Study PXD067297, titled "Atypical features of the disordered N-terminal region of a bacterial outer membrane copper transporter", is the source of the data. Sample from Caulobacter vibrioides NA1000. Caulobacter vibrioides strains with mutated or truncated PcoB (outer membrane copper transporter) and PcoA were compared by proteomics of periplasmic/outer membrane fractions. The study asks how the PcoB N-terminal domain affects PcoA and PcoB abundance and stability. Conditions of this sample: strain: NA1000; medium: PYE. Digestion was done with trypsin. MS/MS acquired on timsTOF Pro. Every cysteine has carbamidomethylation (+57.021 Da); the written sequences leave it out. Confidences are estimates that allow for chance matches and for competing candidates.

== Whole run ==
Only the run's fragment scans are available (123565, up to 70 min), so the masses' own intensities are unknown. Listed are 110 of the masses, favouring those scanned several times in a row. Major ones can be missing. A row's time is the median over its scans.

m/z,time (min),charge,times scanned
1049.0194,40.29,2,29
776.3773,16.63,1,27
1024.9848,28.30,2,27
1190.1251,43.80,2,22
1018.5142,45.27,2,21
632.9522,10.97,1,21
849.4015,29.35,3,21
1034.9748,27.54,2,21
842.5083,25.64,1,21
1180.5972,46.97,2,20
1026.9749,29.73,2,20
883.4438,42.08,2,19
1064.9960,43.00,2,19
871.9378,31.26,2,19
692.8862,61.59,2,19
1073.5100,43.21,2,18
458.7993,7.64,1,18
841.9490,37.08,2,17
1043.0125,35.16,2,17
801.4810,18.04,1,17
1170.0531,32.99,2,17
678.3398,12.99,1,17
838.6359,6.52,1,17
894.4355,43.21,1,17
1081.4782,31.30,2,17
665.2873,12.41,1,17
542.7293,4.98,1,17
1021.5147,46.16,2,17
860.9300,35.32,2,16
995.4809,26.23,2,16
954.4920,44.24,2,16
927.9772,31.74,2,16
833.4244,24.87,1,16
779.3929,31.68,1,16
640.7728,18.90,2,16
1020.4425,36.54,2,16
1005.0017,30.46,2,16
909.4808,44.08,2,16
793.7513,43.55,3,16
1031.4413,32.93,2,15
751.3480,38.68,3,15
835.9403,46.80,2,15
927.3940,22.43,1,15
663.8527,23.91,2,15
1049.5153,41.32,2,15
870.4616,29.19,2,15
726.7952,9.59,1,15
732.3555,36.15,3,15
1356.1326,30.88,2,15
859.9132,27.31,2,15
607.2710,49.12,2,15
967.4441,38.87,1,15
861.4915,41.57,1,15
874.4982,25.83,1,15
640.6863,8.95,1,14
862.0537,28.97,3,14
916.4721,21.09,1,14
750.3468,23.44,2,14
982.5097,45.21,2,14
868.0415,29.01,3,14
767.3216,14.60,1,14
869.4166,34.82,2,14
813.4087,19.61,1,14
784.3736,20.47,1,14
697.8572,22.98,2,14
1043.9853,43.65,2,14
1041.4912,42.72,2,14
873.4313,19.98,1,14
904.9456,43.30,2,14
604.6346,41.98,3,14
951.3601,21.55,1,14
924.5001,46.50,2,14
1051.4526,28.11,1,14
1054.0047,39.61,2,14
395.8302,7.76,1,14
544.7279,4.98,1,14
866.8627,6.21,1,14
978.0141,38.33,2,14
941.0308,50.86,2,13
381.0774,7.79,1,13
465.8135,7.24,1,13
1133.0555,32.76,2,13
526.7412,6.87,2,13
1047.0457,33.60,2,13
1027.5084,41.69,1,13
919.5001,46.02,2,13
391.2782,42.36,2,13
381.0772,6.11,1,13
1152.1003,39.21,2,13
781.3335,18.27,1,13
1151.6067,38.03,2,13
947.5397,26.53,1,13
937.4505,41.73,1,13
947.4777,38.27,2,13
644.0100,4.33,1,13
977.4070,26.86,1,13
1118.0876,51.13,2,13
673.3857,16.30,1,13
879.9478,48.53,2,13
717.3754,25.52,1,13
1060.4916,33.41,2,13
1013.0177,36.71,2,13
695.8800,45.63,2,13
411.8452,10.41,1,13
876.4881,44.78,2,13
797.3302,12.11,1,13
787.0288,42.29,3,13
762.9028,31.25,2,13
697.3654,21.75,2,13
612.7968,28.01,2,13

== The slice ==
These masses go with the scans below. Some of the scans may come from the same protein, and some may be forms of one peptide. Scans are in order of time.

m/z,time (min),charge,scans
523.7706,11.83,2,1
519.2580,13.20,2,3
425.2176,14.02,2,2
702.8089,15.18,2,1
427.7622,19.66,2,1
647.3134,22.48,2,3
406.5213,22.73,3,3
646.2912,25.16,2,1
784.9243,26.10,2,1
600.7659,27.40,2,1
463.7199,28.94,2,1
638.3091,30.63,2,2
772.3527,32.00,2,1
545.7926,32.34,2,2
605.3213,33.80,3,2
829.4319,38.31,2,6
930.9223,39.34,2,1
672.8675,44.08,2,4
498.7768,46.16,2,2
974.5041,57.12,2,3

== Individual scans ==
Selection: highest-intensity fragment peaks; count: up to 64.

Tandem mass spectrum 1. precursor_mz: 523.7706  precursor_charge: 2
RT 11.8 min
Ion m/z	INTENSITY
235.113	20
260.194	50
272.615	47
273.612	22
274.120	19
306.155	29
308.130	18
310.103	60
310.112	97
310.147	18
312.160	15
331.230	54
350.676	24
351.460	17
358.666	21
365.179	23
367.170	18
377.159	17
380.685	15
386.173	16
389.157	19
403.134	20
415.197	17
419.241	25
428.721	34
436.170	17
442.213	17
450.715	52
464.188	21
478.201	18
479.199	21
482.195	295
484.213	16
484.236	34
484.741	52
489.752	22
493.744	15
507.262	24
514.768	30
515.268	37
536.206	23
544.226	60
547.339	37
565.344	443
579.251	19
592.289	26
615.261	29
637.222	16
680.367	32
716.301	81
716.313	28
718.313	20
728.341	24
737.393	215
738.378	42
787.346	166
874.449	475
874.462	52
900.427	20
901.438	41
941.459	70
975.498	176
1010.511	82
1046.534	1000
Peak assignments: prec (1046.534), b8 (787.346), b5 (544.226), y3 (331.230), y2 (260.194), prec-NH3++ (515.268), prec-H2O++ (514.768), b6 (615.261), b7 (716.313), b9 (900.427)
First choice: DEGELATALK
Conf.: 0.90
From: FAD-linked oxidoreductase (CCNA_01277, A0A0H3C651)

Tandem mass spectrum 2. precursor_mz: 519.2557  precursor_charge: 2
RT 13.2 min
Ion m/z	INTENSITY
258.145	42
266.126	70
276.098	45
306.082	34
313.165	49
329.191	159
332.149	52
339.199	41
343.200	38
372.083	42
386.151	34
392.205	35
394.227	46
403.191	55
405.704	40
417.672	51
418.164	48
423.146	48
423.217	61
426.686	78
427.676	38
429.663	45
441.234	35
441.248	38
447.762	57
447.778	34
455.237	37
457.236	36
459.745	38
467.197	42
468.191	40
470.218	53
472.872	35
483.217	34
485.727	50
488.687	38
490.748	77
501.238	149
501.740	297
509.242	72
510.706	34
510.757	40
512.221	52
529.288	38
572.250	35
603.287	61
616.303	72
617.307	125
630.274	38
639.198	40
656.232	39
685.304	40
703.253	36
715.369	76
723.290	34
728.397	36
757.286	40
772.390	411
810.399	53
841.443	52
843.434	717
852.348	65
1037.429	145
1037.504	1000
Peak assignments: prec (1037.504), y9 (843.434), y8 (772.390), y3 (329.191), y10++ (490.748), y7 (715.369), b6 (509.242), y6 (616.303), b3 (266.126), int. VSA (258.145)
First choice: GHAGVSAEGPR
Conf.: 0.99
From: Zn-dependent protease TldD (CCNA_03522, A0A0H3CDI5)

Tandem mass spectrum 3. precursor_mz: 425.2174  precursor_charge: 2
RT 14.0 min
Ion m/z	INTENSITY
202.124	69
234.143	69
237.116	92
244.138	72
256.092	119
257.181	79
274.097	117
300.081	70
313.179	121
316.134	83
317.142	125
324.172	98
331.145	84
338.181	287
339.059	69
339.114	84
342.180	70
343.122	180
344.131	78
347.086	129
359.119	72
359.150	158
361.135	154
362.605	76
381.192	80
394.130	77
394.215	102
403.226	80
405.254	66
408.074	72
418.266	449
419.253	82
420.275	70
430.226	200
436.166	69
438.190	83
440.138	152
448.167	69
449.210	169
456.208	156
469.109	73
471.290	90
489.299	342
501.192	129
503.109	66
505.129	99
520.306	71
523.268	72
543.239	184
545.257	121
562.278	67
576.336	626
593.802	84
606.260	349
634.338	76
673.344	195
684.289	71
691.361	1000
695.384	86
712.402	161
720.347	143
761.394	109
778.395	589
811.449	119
Peak assignments: y7 (691.361), y6 (576.336), y8 (778.395), y4 (418.266), y5 (489.299), b4-H2O (343.122), b4 (361.135), b6-H2O (501.192), b3-H2O (256.092), y5-H2O (471.290), y8-NH3++ (381.192)
First choice: ASDSASLAK
Conf.: 0.99
From: Zn-dependent protease TldD (CCNA_03522, A0A0H3CDI5)

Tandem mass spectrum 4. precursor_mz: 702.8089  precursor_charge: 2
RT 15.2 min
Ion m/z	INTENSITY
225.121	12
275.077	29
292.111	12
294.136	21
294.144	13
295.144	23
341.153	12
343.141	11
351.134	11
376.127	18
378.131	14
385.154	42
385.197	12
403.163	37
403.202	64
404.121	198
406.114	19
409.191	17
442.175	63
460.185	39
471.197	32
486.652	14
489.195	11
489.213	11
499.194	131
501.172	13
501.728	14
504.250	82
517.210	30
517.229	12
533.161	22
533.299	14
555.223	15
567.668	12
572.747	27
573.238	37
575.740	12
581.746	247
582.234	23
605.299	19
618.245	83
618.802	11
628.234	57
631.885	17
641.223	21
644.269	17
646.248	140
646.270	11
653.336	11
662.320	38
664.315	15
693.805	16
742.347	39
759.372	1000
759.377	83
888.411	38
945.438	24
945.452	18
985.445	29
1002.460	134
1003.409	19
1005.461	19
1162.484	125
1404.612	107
Peak assignments: y11++ (581.746), int. CGGE (404.121), b6 (646.248), y10 (1002.460), b5-H2O (499.194), y11 (1162.484), prec (1404.612), y7 (759.377), y4 (504.250), y3 (403.202), b4-H2O (442.175), b6-H2O (628.234), b3-H2O (385.154), b4 (460.185), y7-NH3 (742.347), y8 (888.411), y6 (662.320), b3 (403.163), y11-NH3++ (573.238), b5 (517.210), y11-H2O++ (572.747), y9 (945.438), y5 (605.299), prec-H2O++ (693.805), y10++ (501.728), b2-H2O (225.121), a5 (489.213)
First choice: EICGGEPGTTNNR
Conf.: 0.99
From: Ribonuclease H (rnhA, B8H4W7)

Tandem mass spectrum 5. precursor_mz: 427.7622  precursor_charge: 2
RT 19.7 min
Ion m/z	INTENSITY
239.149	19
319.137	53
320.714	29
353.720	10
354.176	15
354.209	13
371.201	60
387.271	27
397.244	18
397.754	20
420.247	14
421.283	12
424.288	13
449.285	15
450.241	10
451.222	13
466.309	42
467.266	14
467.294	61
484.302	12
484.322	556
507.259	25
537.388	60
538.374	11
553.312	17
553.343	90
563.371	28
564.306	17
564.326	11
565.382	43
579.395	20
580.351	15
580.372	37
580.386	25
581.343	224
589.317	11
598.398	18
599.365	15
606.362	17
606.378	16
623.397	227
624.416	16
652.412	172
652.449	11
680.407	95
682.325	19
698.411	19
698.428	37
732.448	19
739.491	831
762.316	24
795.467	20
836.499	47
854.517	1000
Peak assignments: prec (854.517), y6 (739.491), y4 (484.322), y5-NH3 (623.397), b5 (581.343), a6 (652.412), b6 (680.407), a5 (553.343), y4-NH3 (467.294), b3 (371.201), y4-H2O (466.309), y5++ (320.714), y3 (387.271), b5-NH3 (564.306), b3-NH3 (354.176), b4-NH3 (451.222), b4-H2O (450.241)
First choice: DVRPLVR
Conf.: 0.99
From: Zn-dependent protease TldD (CCNA_03522, A0A0H3CDI5)

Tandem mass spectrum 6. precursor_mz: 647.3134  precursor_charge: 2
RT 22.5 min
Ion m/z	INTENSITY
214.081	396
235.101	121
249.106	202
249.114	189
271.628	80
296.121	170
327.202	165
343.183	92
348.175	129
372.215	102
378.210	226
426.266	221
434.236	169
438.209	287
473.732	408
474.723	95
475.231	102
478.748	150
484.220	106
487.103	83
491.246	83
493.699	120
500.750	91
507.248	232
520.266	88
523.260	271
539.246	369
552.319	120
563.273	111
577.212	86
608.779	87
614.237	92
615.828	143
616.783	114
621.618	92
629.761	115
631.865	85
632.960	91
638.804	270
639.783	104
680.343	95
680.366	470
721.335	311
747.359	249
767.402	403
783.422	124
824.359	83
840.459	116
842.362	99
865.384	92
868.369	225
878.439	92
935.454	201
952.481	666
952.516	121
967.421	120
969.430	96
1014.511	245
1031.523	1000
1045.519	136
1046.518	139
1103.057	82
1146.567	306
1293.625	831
Peak assignments: prec (1293.625), y10-H2O++ (539.246), y7 (721.335), prec-NH3++ (638.804), y8 (868.369), b4 (426.266), b3 (327.202), y9 (967.421), y9++ (484.220)
First choice: VVQVM[+15.9949]ASMAGER
Conf.: 0.90
From: Zn-dependent protease TldD (CCNA_03522, A0A0H3CDI5)

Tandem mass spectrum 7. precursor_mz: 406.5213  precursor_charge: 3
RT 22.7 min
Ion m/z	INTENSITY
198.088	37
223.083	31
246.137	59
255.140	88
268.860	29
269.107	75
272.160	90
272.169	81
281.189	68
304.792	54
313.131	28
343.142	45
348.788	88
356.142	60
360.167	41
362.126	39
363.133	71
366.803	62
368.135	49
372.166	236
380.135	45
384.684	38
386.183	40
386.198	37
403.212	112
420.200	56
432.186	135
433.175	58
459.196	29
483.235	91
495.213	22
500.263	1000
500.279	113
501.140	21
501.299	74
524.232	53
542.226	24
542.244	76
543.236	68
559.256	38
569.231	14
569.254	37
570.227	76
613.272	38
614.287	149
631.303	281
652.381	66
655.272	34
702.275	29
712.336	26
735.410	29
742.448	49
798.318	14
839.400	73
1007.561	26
Peak assignments: y4 (500.263), y5 (631.303), int. YAH (372.166), y5-NH3 (614.287), b4-H2O (432.186), y3 (403.212), y4-NH3 (483.235), y2 (272.169), b5-NH3 (570.227), int. HM (269.107), y7 (839.400), b4-NH3 (433.175), y7++ (420.200), y3-NH3 (386.183), y6++ (384.684), b2-H2O (198.088), b5-H2O (569.254), int. SYAH (459.196), b7-NH3 (798.318)
First choice: QSYAHMPMPR
Conf.: 0.99
From: Zn-dependent protease TldD (CCNA_03522, A0A0H3CDI5)

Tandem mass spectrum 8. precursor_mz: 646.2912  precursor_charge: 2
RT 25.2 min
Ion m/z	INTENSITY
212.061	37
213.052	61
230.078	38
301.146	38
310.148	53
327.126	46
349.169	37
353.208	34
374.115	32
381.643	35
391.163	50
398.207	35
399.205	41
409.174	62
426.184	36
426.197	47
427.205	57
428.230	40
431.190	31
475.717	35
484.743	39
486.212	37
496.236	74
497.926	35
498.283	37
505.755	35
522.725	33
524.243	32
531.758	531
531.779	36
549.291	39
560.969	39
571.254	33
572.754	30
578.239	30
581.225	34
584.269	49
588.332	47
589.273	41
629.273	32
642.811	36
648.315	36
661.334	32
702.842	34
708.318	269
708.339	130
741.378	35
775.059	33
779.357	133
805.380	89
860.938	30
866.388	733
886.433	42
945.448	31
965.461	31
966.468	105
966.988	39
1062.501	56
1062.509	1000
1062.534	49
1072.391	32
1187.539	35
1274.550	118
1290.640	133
Peak assignments: y10 (1062.509), y8 (866.388), y10++ (531.758), y6 (708.318), y7 (779.357), y4 (496.236), b4-NH3 (409.174), b2-NH3 (213.052), b6 (584.269), b4 (426.197), b3 (327.126), b2 (230.078), y3 (349.169), int. APDF (431.190), y9 (965.461)
First choice: DNPVSAPDFSDK
Conf.: 0.98
From: Zn-dependent protease TldD (CCNA_03522, A0A0H3CDI5)

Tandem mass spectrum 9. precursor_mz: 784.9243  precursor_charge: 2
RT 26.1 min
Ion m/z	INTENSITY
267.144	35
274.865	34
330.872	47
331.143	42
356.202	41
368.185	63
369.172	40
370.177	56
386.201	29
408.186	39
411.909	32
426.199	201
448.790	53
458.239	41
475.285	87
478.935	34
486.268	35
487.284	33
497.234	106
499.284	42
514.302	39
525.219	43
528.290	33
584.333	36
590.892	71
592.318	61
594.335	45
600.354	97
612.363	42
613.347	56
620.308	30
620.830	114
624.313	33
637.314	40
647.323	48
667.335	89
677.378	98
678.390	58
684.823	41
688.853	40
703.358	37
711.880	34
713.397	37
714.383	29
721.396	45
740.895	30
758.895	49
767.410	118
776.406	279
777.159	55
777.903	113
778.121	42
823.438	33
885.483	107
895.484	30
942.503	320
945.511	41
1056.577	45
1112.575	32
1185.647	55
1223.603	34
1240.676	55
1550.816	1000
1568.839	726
Peak assignments: prec (1568.839), y10 (942.503), prec-NH3++ (776.406), b5-NH3 (426.199), b9-H2O (767.410), y14++ (620.830), y9 (885.483), b6-NH3 (497.234), y15++ (677.378), b8-NH3 (667.335), y5 (475.285), y13++ (592.318), y14 (1240.676), y6-H2O (594.335), b4-NH3 (369.172), b16-NH3++ (703.358), y7 (713.397), b16++ (711.880), y11++ (528.290), b4 (386.201)
First choice: QSLGGALGTATHGTGIK
Conf.: 0.99
From: FAD-linked oxidoreductase (CCNA_01277, A0A0H3C651)

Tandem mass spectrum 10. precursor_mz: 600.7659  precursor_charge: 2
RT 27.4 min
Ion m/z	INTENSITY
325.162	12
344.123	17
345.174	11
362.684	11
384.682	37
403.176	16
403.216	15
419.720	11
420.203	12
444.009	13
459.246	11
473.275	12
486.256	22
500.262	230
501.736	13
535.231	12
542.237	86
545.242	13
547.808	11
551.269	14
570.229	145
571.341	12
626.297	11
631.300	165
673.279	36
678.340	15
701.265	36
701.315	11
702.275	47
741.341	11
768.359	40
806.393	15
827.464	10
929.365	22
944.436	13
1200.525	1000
Relative to scan 7, the neutral mass is about 17.02 Da lighter. Shared peaks include scan 7's y3, y4, y5, y6++ and y7++.
Peak assignments: prec (1200.525), y4 (500.262), y5 (631.300), b5 (570.229), a5 (542.237), y6 (768.359), y6++ (384.682), b6 (701.265), b8 (929.365), b3-H2O (344.123), y3 (403.216), y8++ (501.736), y9++ (545.242), y7++ (420.203)
First choice: [-17.0265]-QSYAHMPMPR
Conf.: 0.99
From: Zn-dependent protease TldD (CCNA_03522, A0A0H3CDI5)

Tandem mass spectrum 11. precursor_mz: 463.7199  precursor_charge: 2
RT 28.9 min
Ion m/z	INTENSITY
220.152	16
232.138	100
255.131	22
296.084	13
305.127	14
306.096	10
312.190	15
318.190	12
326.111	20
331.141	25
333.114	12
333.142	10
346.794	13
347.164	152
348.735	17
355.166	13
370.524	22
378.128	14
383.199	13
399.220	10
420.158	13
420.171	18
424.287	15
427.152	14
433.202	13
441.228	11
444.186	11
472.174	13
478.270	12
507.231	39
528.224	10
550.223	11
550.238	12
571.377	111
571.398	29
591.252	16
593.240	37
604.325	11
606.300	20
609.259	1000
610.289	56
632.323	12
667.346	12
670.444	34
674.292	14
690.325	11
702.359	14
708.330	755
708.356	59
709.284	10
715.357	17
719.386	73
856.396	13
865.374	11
Peak assignments: y5 (609.259), y6 (708.330), y3 (347.164), y2 (232.138), y5-H2O (591.252), int. FDD (378.128), y4-H2O (444.186), y6-H2O (690.325)
First choice: AFVFDDGR
Conf.: 0.95
From: Zn-dependent protease TldD (CCNA_03522, A0A0H3CDI5)

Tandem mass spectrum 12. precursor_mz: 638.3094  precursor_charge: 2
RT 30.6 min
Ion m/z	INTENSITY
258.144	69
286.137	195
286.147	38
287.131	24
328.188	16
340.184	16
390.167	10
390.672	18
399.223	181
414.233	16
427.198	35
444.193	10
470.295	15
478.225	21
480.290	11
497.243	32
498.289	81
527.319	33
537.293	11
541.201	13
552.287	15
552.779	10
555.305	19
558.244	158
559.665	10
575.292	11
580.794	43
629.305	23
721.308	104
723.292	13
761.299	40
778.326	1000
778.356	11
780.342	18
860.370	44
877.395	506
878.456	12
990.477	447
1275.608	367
Peak assignments: y6 (778.326), y7 (877.395), y8 (990.477), prec (1275.608), b3 (286.137), b4 (399.223), y4 (558.244), y5 (721.308), b5 (498.289), a3 (258.144), y7-NH3 (860.370), y10++ (580.794), y6-NH3 (761.299), y3 (427.198), a6 (527.319), prec-H2O++ (629.305), b6 (555.305), a5 (470.295), y9++ (552.287), b6-H2O (537.293)
First choice: DGILVGYMHDR
Conf.: 0.99
From: Zn-dependent protease TldD (CCNA_03522, A0A0H3CDI5)

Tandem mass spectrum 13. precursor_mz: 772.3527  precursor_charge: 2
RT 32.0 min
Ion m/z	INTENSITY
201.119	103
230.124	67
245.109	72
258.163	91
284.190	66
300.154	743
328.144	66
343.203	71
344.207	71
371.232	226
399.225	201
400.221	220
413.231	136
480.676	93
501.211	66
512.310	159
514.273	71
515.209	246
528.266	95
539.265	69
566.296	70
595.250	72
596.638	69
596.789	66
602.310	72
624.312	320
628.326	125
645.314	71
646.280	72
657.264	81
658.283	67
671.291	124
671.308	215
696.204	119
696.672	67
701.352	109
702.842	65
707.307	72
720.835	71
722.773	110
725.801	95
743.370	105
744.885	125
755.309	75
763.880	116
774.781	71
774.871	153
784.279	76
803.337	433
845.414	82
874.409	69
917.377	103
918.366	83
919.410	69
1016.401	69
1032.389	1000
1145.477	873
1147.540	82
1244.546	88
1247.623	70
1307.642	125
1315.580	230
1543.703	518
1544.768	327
Peak assignments: y9 (1032.389), y10 (1145.477), b3 (300.154), prec (1543.703), y4 (515.209), y12 (1315.580), y6 (671.308), b4 (399.225), b5 (512.310), y8 (917.377), y11 (1244.546), y12++ (658.283)
First choice: VEAVLDDMGVEHTE
Conf.: 0.99
From: Histidinol-phosphate aminotransferase 2 (hisC2, Q9A5B6)

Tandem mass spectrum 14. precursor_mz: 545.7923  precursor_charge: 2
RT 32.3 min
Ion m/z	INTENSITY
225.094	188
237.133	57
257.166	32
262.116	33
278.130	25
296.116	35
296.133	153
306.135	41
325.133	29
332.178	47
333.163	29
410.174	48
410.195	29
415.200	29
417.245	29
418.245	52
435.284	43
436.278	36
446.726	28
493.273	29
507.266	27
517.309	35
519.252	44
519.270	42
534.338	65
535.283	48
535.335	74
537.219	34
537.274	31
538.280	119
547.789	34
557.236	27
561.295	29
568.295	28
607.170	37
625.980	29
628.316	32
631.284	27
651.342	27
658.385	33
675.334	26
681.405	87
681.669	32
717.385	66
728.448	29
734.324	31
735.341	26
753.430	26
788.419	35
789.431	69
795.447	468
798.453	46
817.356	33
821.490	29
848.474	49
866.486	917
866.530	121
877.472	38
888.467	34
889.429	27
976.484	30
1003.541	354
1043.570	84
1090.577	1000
Peak assignments: prec (1090.577), y7 (866.486), y6 (795.447), y8 (1003.541), b2 (225.094), b3 (296.133), y5 (681.405), y4 (534.338), y3-NH3 (418.245), b4 (410.174), y4-NH3 (517.309), int. NF (262.116), prec-NH3++ (537.274), b5 (557.236)
First choice: SHANFVFLR
Conf.: 0.99
From: Histidinol-phosphate aminotransferase 2 (hisC2, Q9A5B6)

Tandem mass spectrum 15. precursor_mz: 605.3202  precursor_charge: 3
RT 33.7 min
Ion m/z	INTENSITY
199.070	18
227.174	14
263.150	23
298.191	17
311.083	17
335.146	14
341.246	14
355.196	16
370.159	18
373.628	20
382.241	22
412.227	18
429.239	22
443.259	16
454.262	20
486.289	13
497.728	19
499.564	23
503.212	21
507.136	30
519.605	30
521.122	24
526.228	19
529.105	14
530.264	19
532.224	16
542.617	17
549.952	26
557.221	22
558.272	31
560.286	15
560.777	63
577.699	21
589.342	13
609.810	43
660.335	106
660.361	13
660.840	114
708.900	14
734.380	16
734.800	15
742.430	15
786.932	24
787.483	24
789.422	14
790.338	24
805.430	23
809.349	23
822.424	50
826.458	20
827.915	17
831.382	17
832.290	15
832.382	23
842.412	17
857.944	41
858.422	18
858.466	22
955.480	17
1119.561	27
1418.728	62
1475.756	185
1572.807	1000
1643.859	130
Peak assignments: y15 (1572.807), y14 (1475.756), y16 (1643.859), y12++ M+1 (660.840), y12++ (660.335), y13 (1418.728), y16++ (822.424), y11++ (609.810), y17++ (857.944), y10 (1119.561), y8++ (429.239), int. PGVTV (454.262), int. PGVT (355.196), y7 (742.430), y10++ (560.286)
First choice: VAAPGVTVFDDGSIPGRR
Conf.: 0.99
From: Zn-dependent protease TldD (CCNA_03522, A0A0H3CDI5)

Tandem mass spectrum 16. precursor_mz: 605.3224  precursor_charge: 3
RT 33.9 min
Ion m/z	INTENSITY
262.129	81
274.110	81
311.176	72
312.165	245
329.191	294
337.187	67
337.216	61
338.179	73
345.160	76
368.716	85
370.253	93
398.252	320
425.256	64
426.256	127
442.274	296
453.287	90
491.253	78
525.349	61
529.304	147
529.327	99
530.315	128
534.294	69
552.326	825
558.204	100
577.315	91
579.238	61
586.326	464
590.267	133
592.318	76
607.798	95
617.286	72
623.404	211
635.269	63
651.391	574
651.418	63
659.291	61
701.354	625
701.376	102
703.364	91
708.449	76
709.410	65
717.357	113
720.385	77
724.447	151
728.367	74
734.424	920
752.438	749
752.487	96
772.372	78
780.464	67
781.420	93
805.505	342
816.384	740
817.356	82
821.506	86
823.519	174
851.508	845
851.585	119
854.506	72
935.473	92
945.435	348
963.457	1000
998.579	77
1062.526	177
Peak assignments: y9 (963.457), b8-H2O (734.424), b9 (851.508), b6 (552.326), b8 (752.438), y8 (816.384), y7 (701.354), b7 (651.391), y6 (586.326), y9-H2O (945.435), b4 (398.252), y4 (442.274), y3 (329.191), y3-NH3 (312.165), y10 (1062.526), a8 (724.447), y5 (529.304), b9++ (426.256), a4 (370.253), b10 (998.579), y4-NH3 (425.256)
First choice: RVAAPGVTVFDDGSIPGR
Conf.: 0.99
From: Zn-dependent protease TldD (CCNA_03522, A0A0H3CDI5)

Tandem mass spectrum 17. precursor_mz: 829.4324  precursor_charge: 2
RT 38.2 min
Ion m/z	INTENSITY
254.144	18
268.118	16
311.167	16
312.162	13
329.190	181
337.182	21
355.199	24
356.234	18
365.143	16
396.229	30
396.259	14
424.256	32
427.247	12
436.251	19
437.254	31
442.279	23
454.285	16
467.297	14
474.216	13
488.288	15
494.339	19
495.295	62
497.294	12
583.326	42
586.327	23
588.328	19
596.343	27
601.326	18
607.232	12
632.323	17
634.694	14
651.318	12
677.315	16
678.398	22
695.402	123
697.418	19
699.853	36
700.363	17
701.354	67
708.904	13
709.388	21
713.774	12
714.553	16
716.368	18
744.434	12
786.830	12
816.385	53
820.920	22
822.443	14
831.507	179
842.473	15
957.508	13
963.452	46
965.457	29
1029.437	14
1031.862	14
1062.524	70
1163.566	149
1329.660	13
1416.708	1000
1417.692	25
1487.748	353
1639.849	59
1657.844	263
Compared with scan 15, the neutral mass is about 156.09 Da lighter. Shifted by that mass: scan 15's y10 to 963.452 (y9 here), y15 to 1416.708 (y14 here), y16 to 1487.748 (y15 here).
Peak assignments: y14 (1416.708), y15 (1487.748), prec (1657.844), y3 (329.190), y11 (1163.566), b8 (695.402), y10 (1062.524), y7 (701.354), b6 (495.295), y8 (816.385), y9 (963.452), y14-H2O++ (699.853), b5 (396.229), b7 (596.343), int. PGVT (355.199), y6 (586.327), y4 (442.279), prec-NH3++ (820.920), b9 (842.473), a6 (467.297), y3-NH3 (312.162), b10 (957.508), b14 (1329.660), y13-H2O++ (651.318)
First choice: VAAPGVTVFDDGSIPGR
Conf.: 0.99
From: Zn-dependent protease TldD (CCNA_03522, A0A0H3CDI5)

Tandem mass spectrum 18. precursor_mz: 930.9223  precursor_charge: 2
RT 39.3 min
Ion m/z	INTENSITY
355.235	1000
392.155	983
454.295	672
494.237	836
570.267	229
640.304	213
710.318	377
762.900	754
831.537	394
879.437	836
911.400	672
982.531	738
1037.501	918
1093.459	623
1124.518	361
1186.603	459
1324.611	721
Peak assignments: y11 (1037.501), y4 (494.237), y9 (879.437), b10 (911.400), b7 (710.318)
First choice: FDAFGATGGSAGGSAIDGFR
Conf.: 0.90
From: Type II secretion pathway protein C (CCNA_00171, A0A0H3C2Y0)

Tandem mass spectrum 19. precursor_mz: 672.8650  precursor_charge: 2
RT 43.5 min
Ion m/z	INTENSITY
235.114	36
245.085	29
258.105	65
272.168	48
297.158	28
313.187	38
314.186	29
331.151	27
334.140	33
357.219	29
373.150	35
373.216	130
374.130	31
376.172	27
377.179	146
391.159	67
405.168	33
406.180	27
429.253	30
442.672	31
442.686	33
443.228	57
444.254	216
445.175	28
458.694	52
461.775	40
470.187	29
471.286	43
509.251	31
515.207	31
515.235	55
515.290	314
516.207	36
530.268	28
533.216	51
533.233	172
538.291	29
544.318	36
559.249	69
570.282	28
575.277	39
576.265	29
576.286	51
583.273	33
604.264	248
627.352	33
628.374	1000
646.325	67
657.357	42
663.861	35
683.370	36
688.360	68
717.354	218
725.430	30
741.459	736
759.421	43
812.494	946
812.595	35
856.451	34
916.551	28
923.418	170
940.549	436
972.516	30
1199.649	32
Peak assignments: y6 (628.374), y8 (812.494), y7 (741.459), y9 (940.549), y5 (515.290), b6 (604.264), b7 (717.354), y4 (444.254), b5 (533.233), a4 (377.179), y3 (373.216), int. DFQ (391.159), b3 (258.105), y2 (272.168), y9-H2O++ (461.775), int. QAI (313.187), b5-NH3 (516.207), y10++ (544.318), prec-H2O++ (663.861), int. ADF (334.140), b4 (405.168), b10 (972.516)
First choice: AADFQAILAATPR
Conf.: 0.99
From: Histidinol-phosphate aminotransferase 2 (hisC2, Q9A5B6)

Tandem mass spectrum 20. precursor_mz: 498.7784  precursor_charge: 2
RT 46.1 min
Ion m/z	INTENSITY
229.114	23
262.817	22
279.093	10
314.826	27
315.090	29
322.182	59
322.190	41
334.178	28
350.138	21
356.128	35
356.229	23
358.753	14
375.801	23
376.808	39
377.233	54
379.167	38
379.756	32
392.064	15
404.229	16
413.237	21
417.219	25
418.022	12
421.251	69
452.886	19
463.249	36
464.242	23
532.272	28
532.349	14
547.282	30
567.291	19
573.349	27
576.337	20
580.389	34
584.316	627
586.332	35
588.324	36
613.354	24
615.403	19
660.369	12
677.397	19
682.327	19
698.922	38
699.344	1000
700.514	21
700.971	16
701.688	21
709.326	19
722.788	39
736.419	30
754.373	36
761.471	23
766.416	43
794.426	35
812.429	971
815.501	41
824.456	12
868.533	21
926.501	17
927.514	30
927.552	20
Peak assignments: y5 (699.344), y6 (812.429), y4 (584.316), y3 (421.251), y2 (322.190), y6-H2O (794.426), b4 (413.237), y4-NH3 (567.291), y3-NH3 (404.229)
First choice: ALIDYVFR
Conf.: 0.99
From: Histidinol-phosphate aminotransferase 2 (hisC2, Q9A5B6)

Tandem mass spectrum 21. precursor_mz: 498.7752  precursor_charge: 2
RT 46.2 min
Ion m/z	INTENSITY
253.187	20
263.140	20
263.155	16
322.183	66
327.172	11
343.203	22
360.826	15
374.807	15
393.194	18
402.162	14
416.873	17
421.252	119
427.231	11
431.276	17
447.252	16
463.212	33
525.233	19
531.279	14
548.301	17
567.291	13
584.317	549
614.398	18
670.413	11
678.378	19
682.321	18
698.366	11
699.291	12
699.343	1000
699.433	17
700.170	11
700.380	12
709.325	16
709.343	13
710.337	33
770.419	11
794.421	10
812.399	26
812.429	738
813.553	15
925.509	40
Same precursor as scan 20 and at about the same time. Shared peaks include that scan's y2, y3, y4, y5 and y6.
Peak assignments: y5 (699.343), y6 (812.429), y4 (584.317), y3 (421.252), y2 (322.183), y7 (925.509), int. YV (263.140), int. DYVF (525.233), y5-NH3 (682.321), y4-NH3 (567.291), y6-H2O (794.421)
First choice: ALIDYVFR
Conf.: 0.99
From: Histidinol-phosphate aminotransferase 2 (hisC2, Q9A5B6)

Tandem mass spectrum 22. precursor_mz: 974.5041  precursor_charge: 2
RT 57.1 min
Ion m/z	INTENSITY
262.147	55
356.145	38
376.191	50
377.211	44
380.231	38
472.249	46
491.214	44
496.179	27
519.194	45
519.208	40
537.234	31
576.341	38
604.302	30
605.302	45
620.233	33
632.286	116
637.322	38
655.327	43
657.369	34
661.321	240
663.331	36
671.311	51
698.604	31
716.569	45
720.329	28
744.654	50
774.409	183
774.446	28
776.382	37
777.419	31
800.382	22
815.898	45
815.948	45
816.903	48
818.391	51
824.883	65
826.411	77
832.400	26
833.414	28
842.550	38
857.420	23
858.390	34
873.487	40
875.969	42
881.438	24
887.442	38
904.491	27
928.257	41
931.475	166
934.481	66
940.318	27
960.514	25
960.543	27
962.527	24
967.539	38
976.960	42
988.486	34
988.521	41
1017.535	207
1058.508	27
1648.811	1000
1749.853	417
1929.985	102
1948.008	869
Peak assignments: none
First choice: not identified

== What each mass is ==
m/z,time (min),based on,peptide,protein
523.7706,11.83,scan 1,DEGELATALK,FAD-linked oxidoreductase (A0A0H3C651)
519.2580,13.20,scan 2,GHAGVSAEGPR,Zn-dependent protease TldD (A0A0H3CDI5)
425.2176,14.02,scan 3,ASDSASLAK,Zn-dependent protease TldD (A0A0H3CDI5)
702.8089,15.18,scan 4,EICGGEPGTTNNR,rnhA
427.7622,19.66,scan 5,DVRPLVR,Zn-dependent protease TldD (A0A0H3CDI5)
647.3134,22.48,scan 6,VVQVM[+15.9949]ASMAGER,Zn-dependent protease TldD (A0A0H3CDI5)
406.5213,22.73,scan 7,QSYAHMPMPR,Zn-dependent protease TldD (A0A0H3CDI5)
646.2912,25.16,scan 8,DNPVSAPDFSDK,Zn-dependent protease TldD (A0A0H3CDI5)
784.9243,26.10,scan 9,QSLGGALGTATHGTGIK,FAD-linked oxidoreductase (A0A0H3C651)
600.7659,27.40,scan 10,[-17.0265]-QSYAHMPMPR,Zn-dependent protease TldD (A0A0H3CDI5)
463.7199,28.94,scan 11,AFVFDDGR,Zn-dependent protease TldD (A0A0H3CDI5)
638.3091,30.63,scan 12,DGILVGYMHDR,Zn-dependent protease TldD (A0A0H3CDI5)
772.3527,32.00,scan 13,VEAVLDDMGVEHTE,hisC2
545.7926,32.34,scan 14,SHANFVFLR,hisC2
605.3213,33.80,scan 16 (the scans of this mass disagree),RVAAPGVTVFDDGSIPGR,Zn-dependent protease TldD (A0A0H3CDI5)
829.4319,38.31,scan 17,VAAPGVTVFDDGSIPGR,Zn-dependent protease TldD (A0A0H3CDI5)
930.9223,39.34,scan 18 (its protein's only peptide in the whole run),FDAFGATGGSAGGSAIDGFR,Type II secretion pathway protein C (A0A0H3C2Y0) (rests on one peptide)
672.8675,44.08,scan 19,AADFQAILAATPR,hisC2
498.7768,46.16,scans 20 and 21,ALIDYVFR,hisC2
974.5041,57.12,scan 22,unknown,-

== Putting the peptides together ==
- Scans 1 and 9: 2 peptides of FAD-linked oxidoreductase (CCNA_01277, A0A0H3C651). These scans cover residues 69-78 and 151-167 of its 468 residues.
- Scans 2, 3, 5, 6, 7, 8, 10, 11, 12, 15, 16 and 17: 11 peptides of Zn-dependent protease TldD (CCNA_03522, A0A0H3CDI5). These scans cover residues 48-55, 93-101, 103-113, 123-134, 152-163, 178-184, 284-302, 322-332 and 349-358 of its 478 residues.
- Scans 13, 14, 19, 20 and 21: 4 peptides of Histidinol-phosphate aminotransferase 2 (hisC2, Q9A5B6). These scans cover residues 111-118, 190-202 and 304-326 of its 378 residues.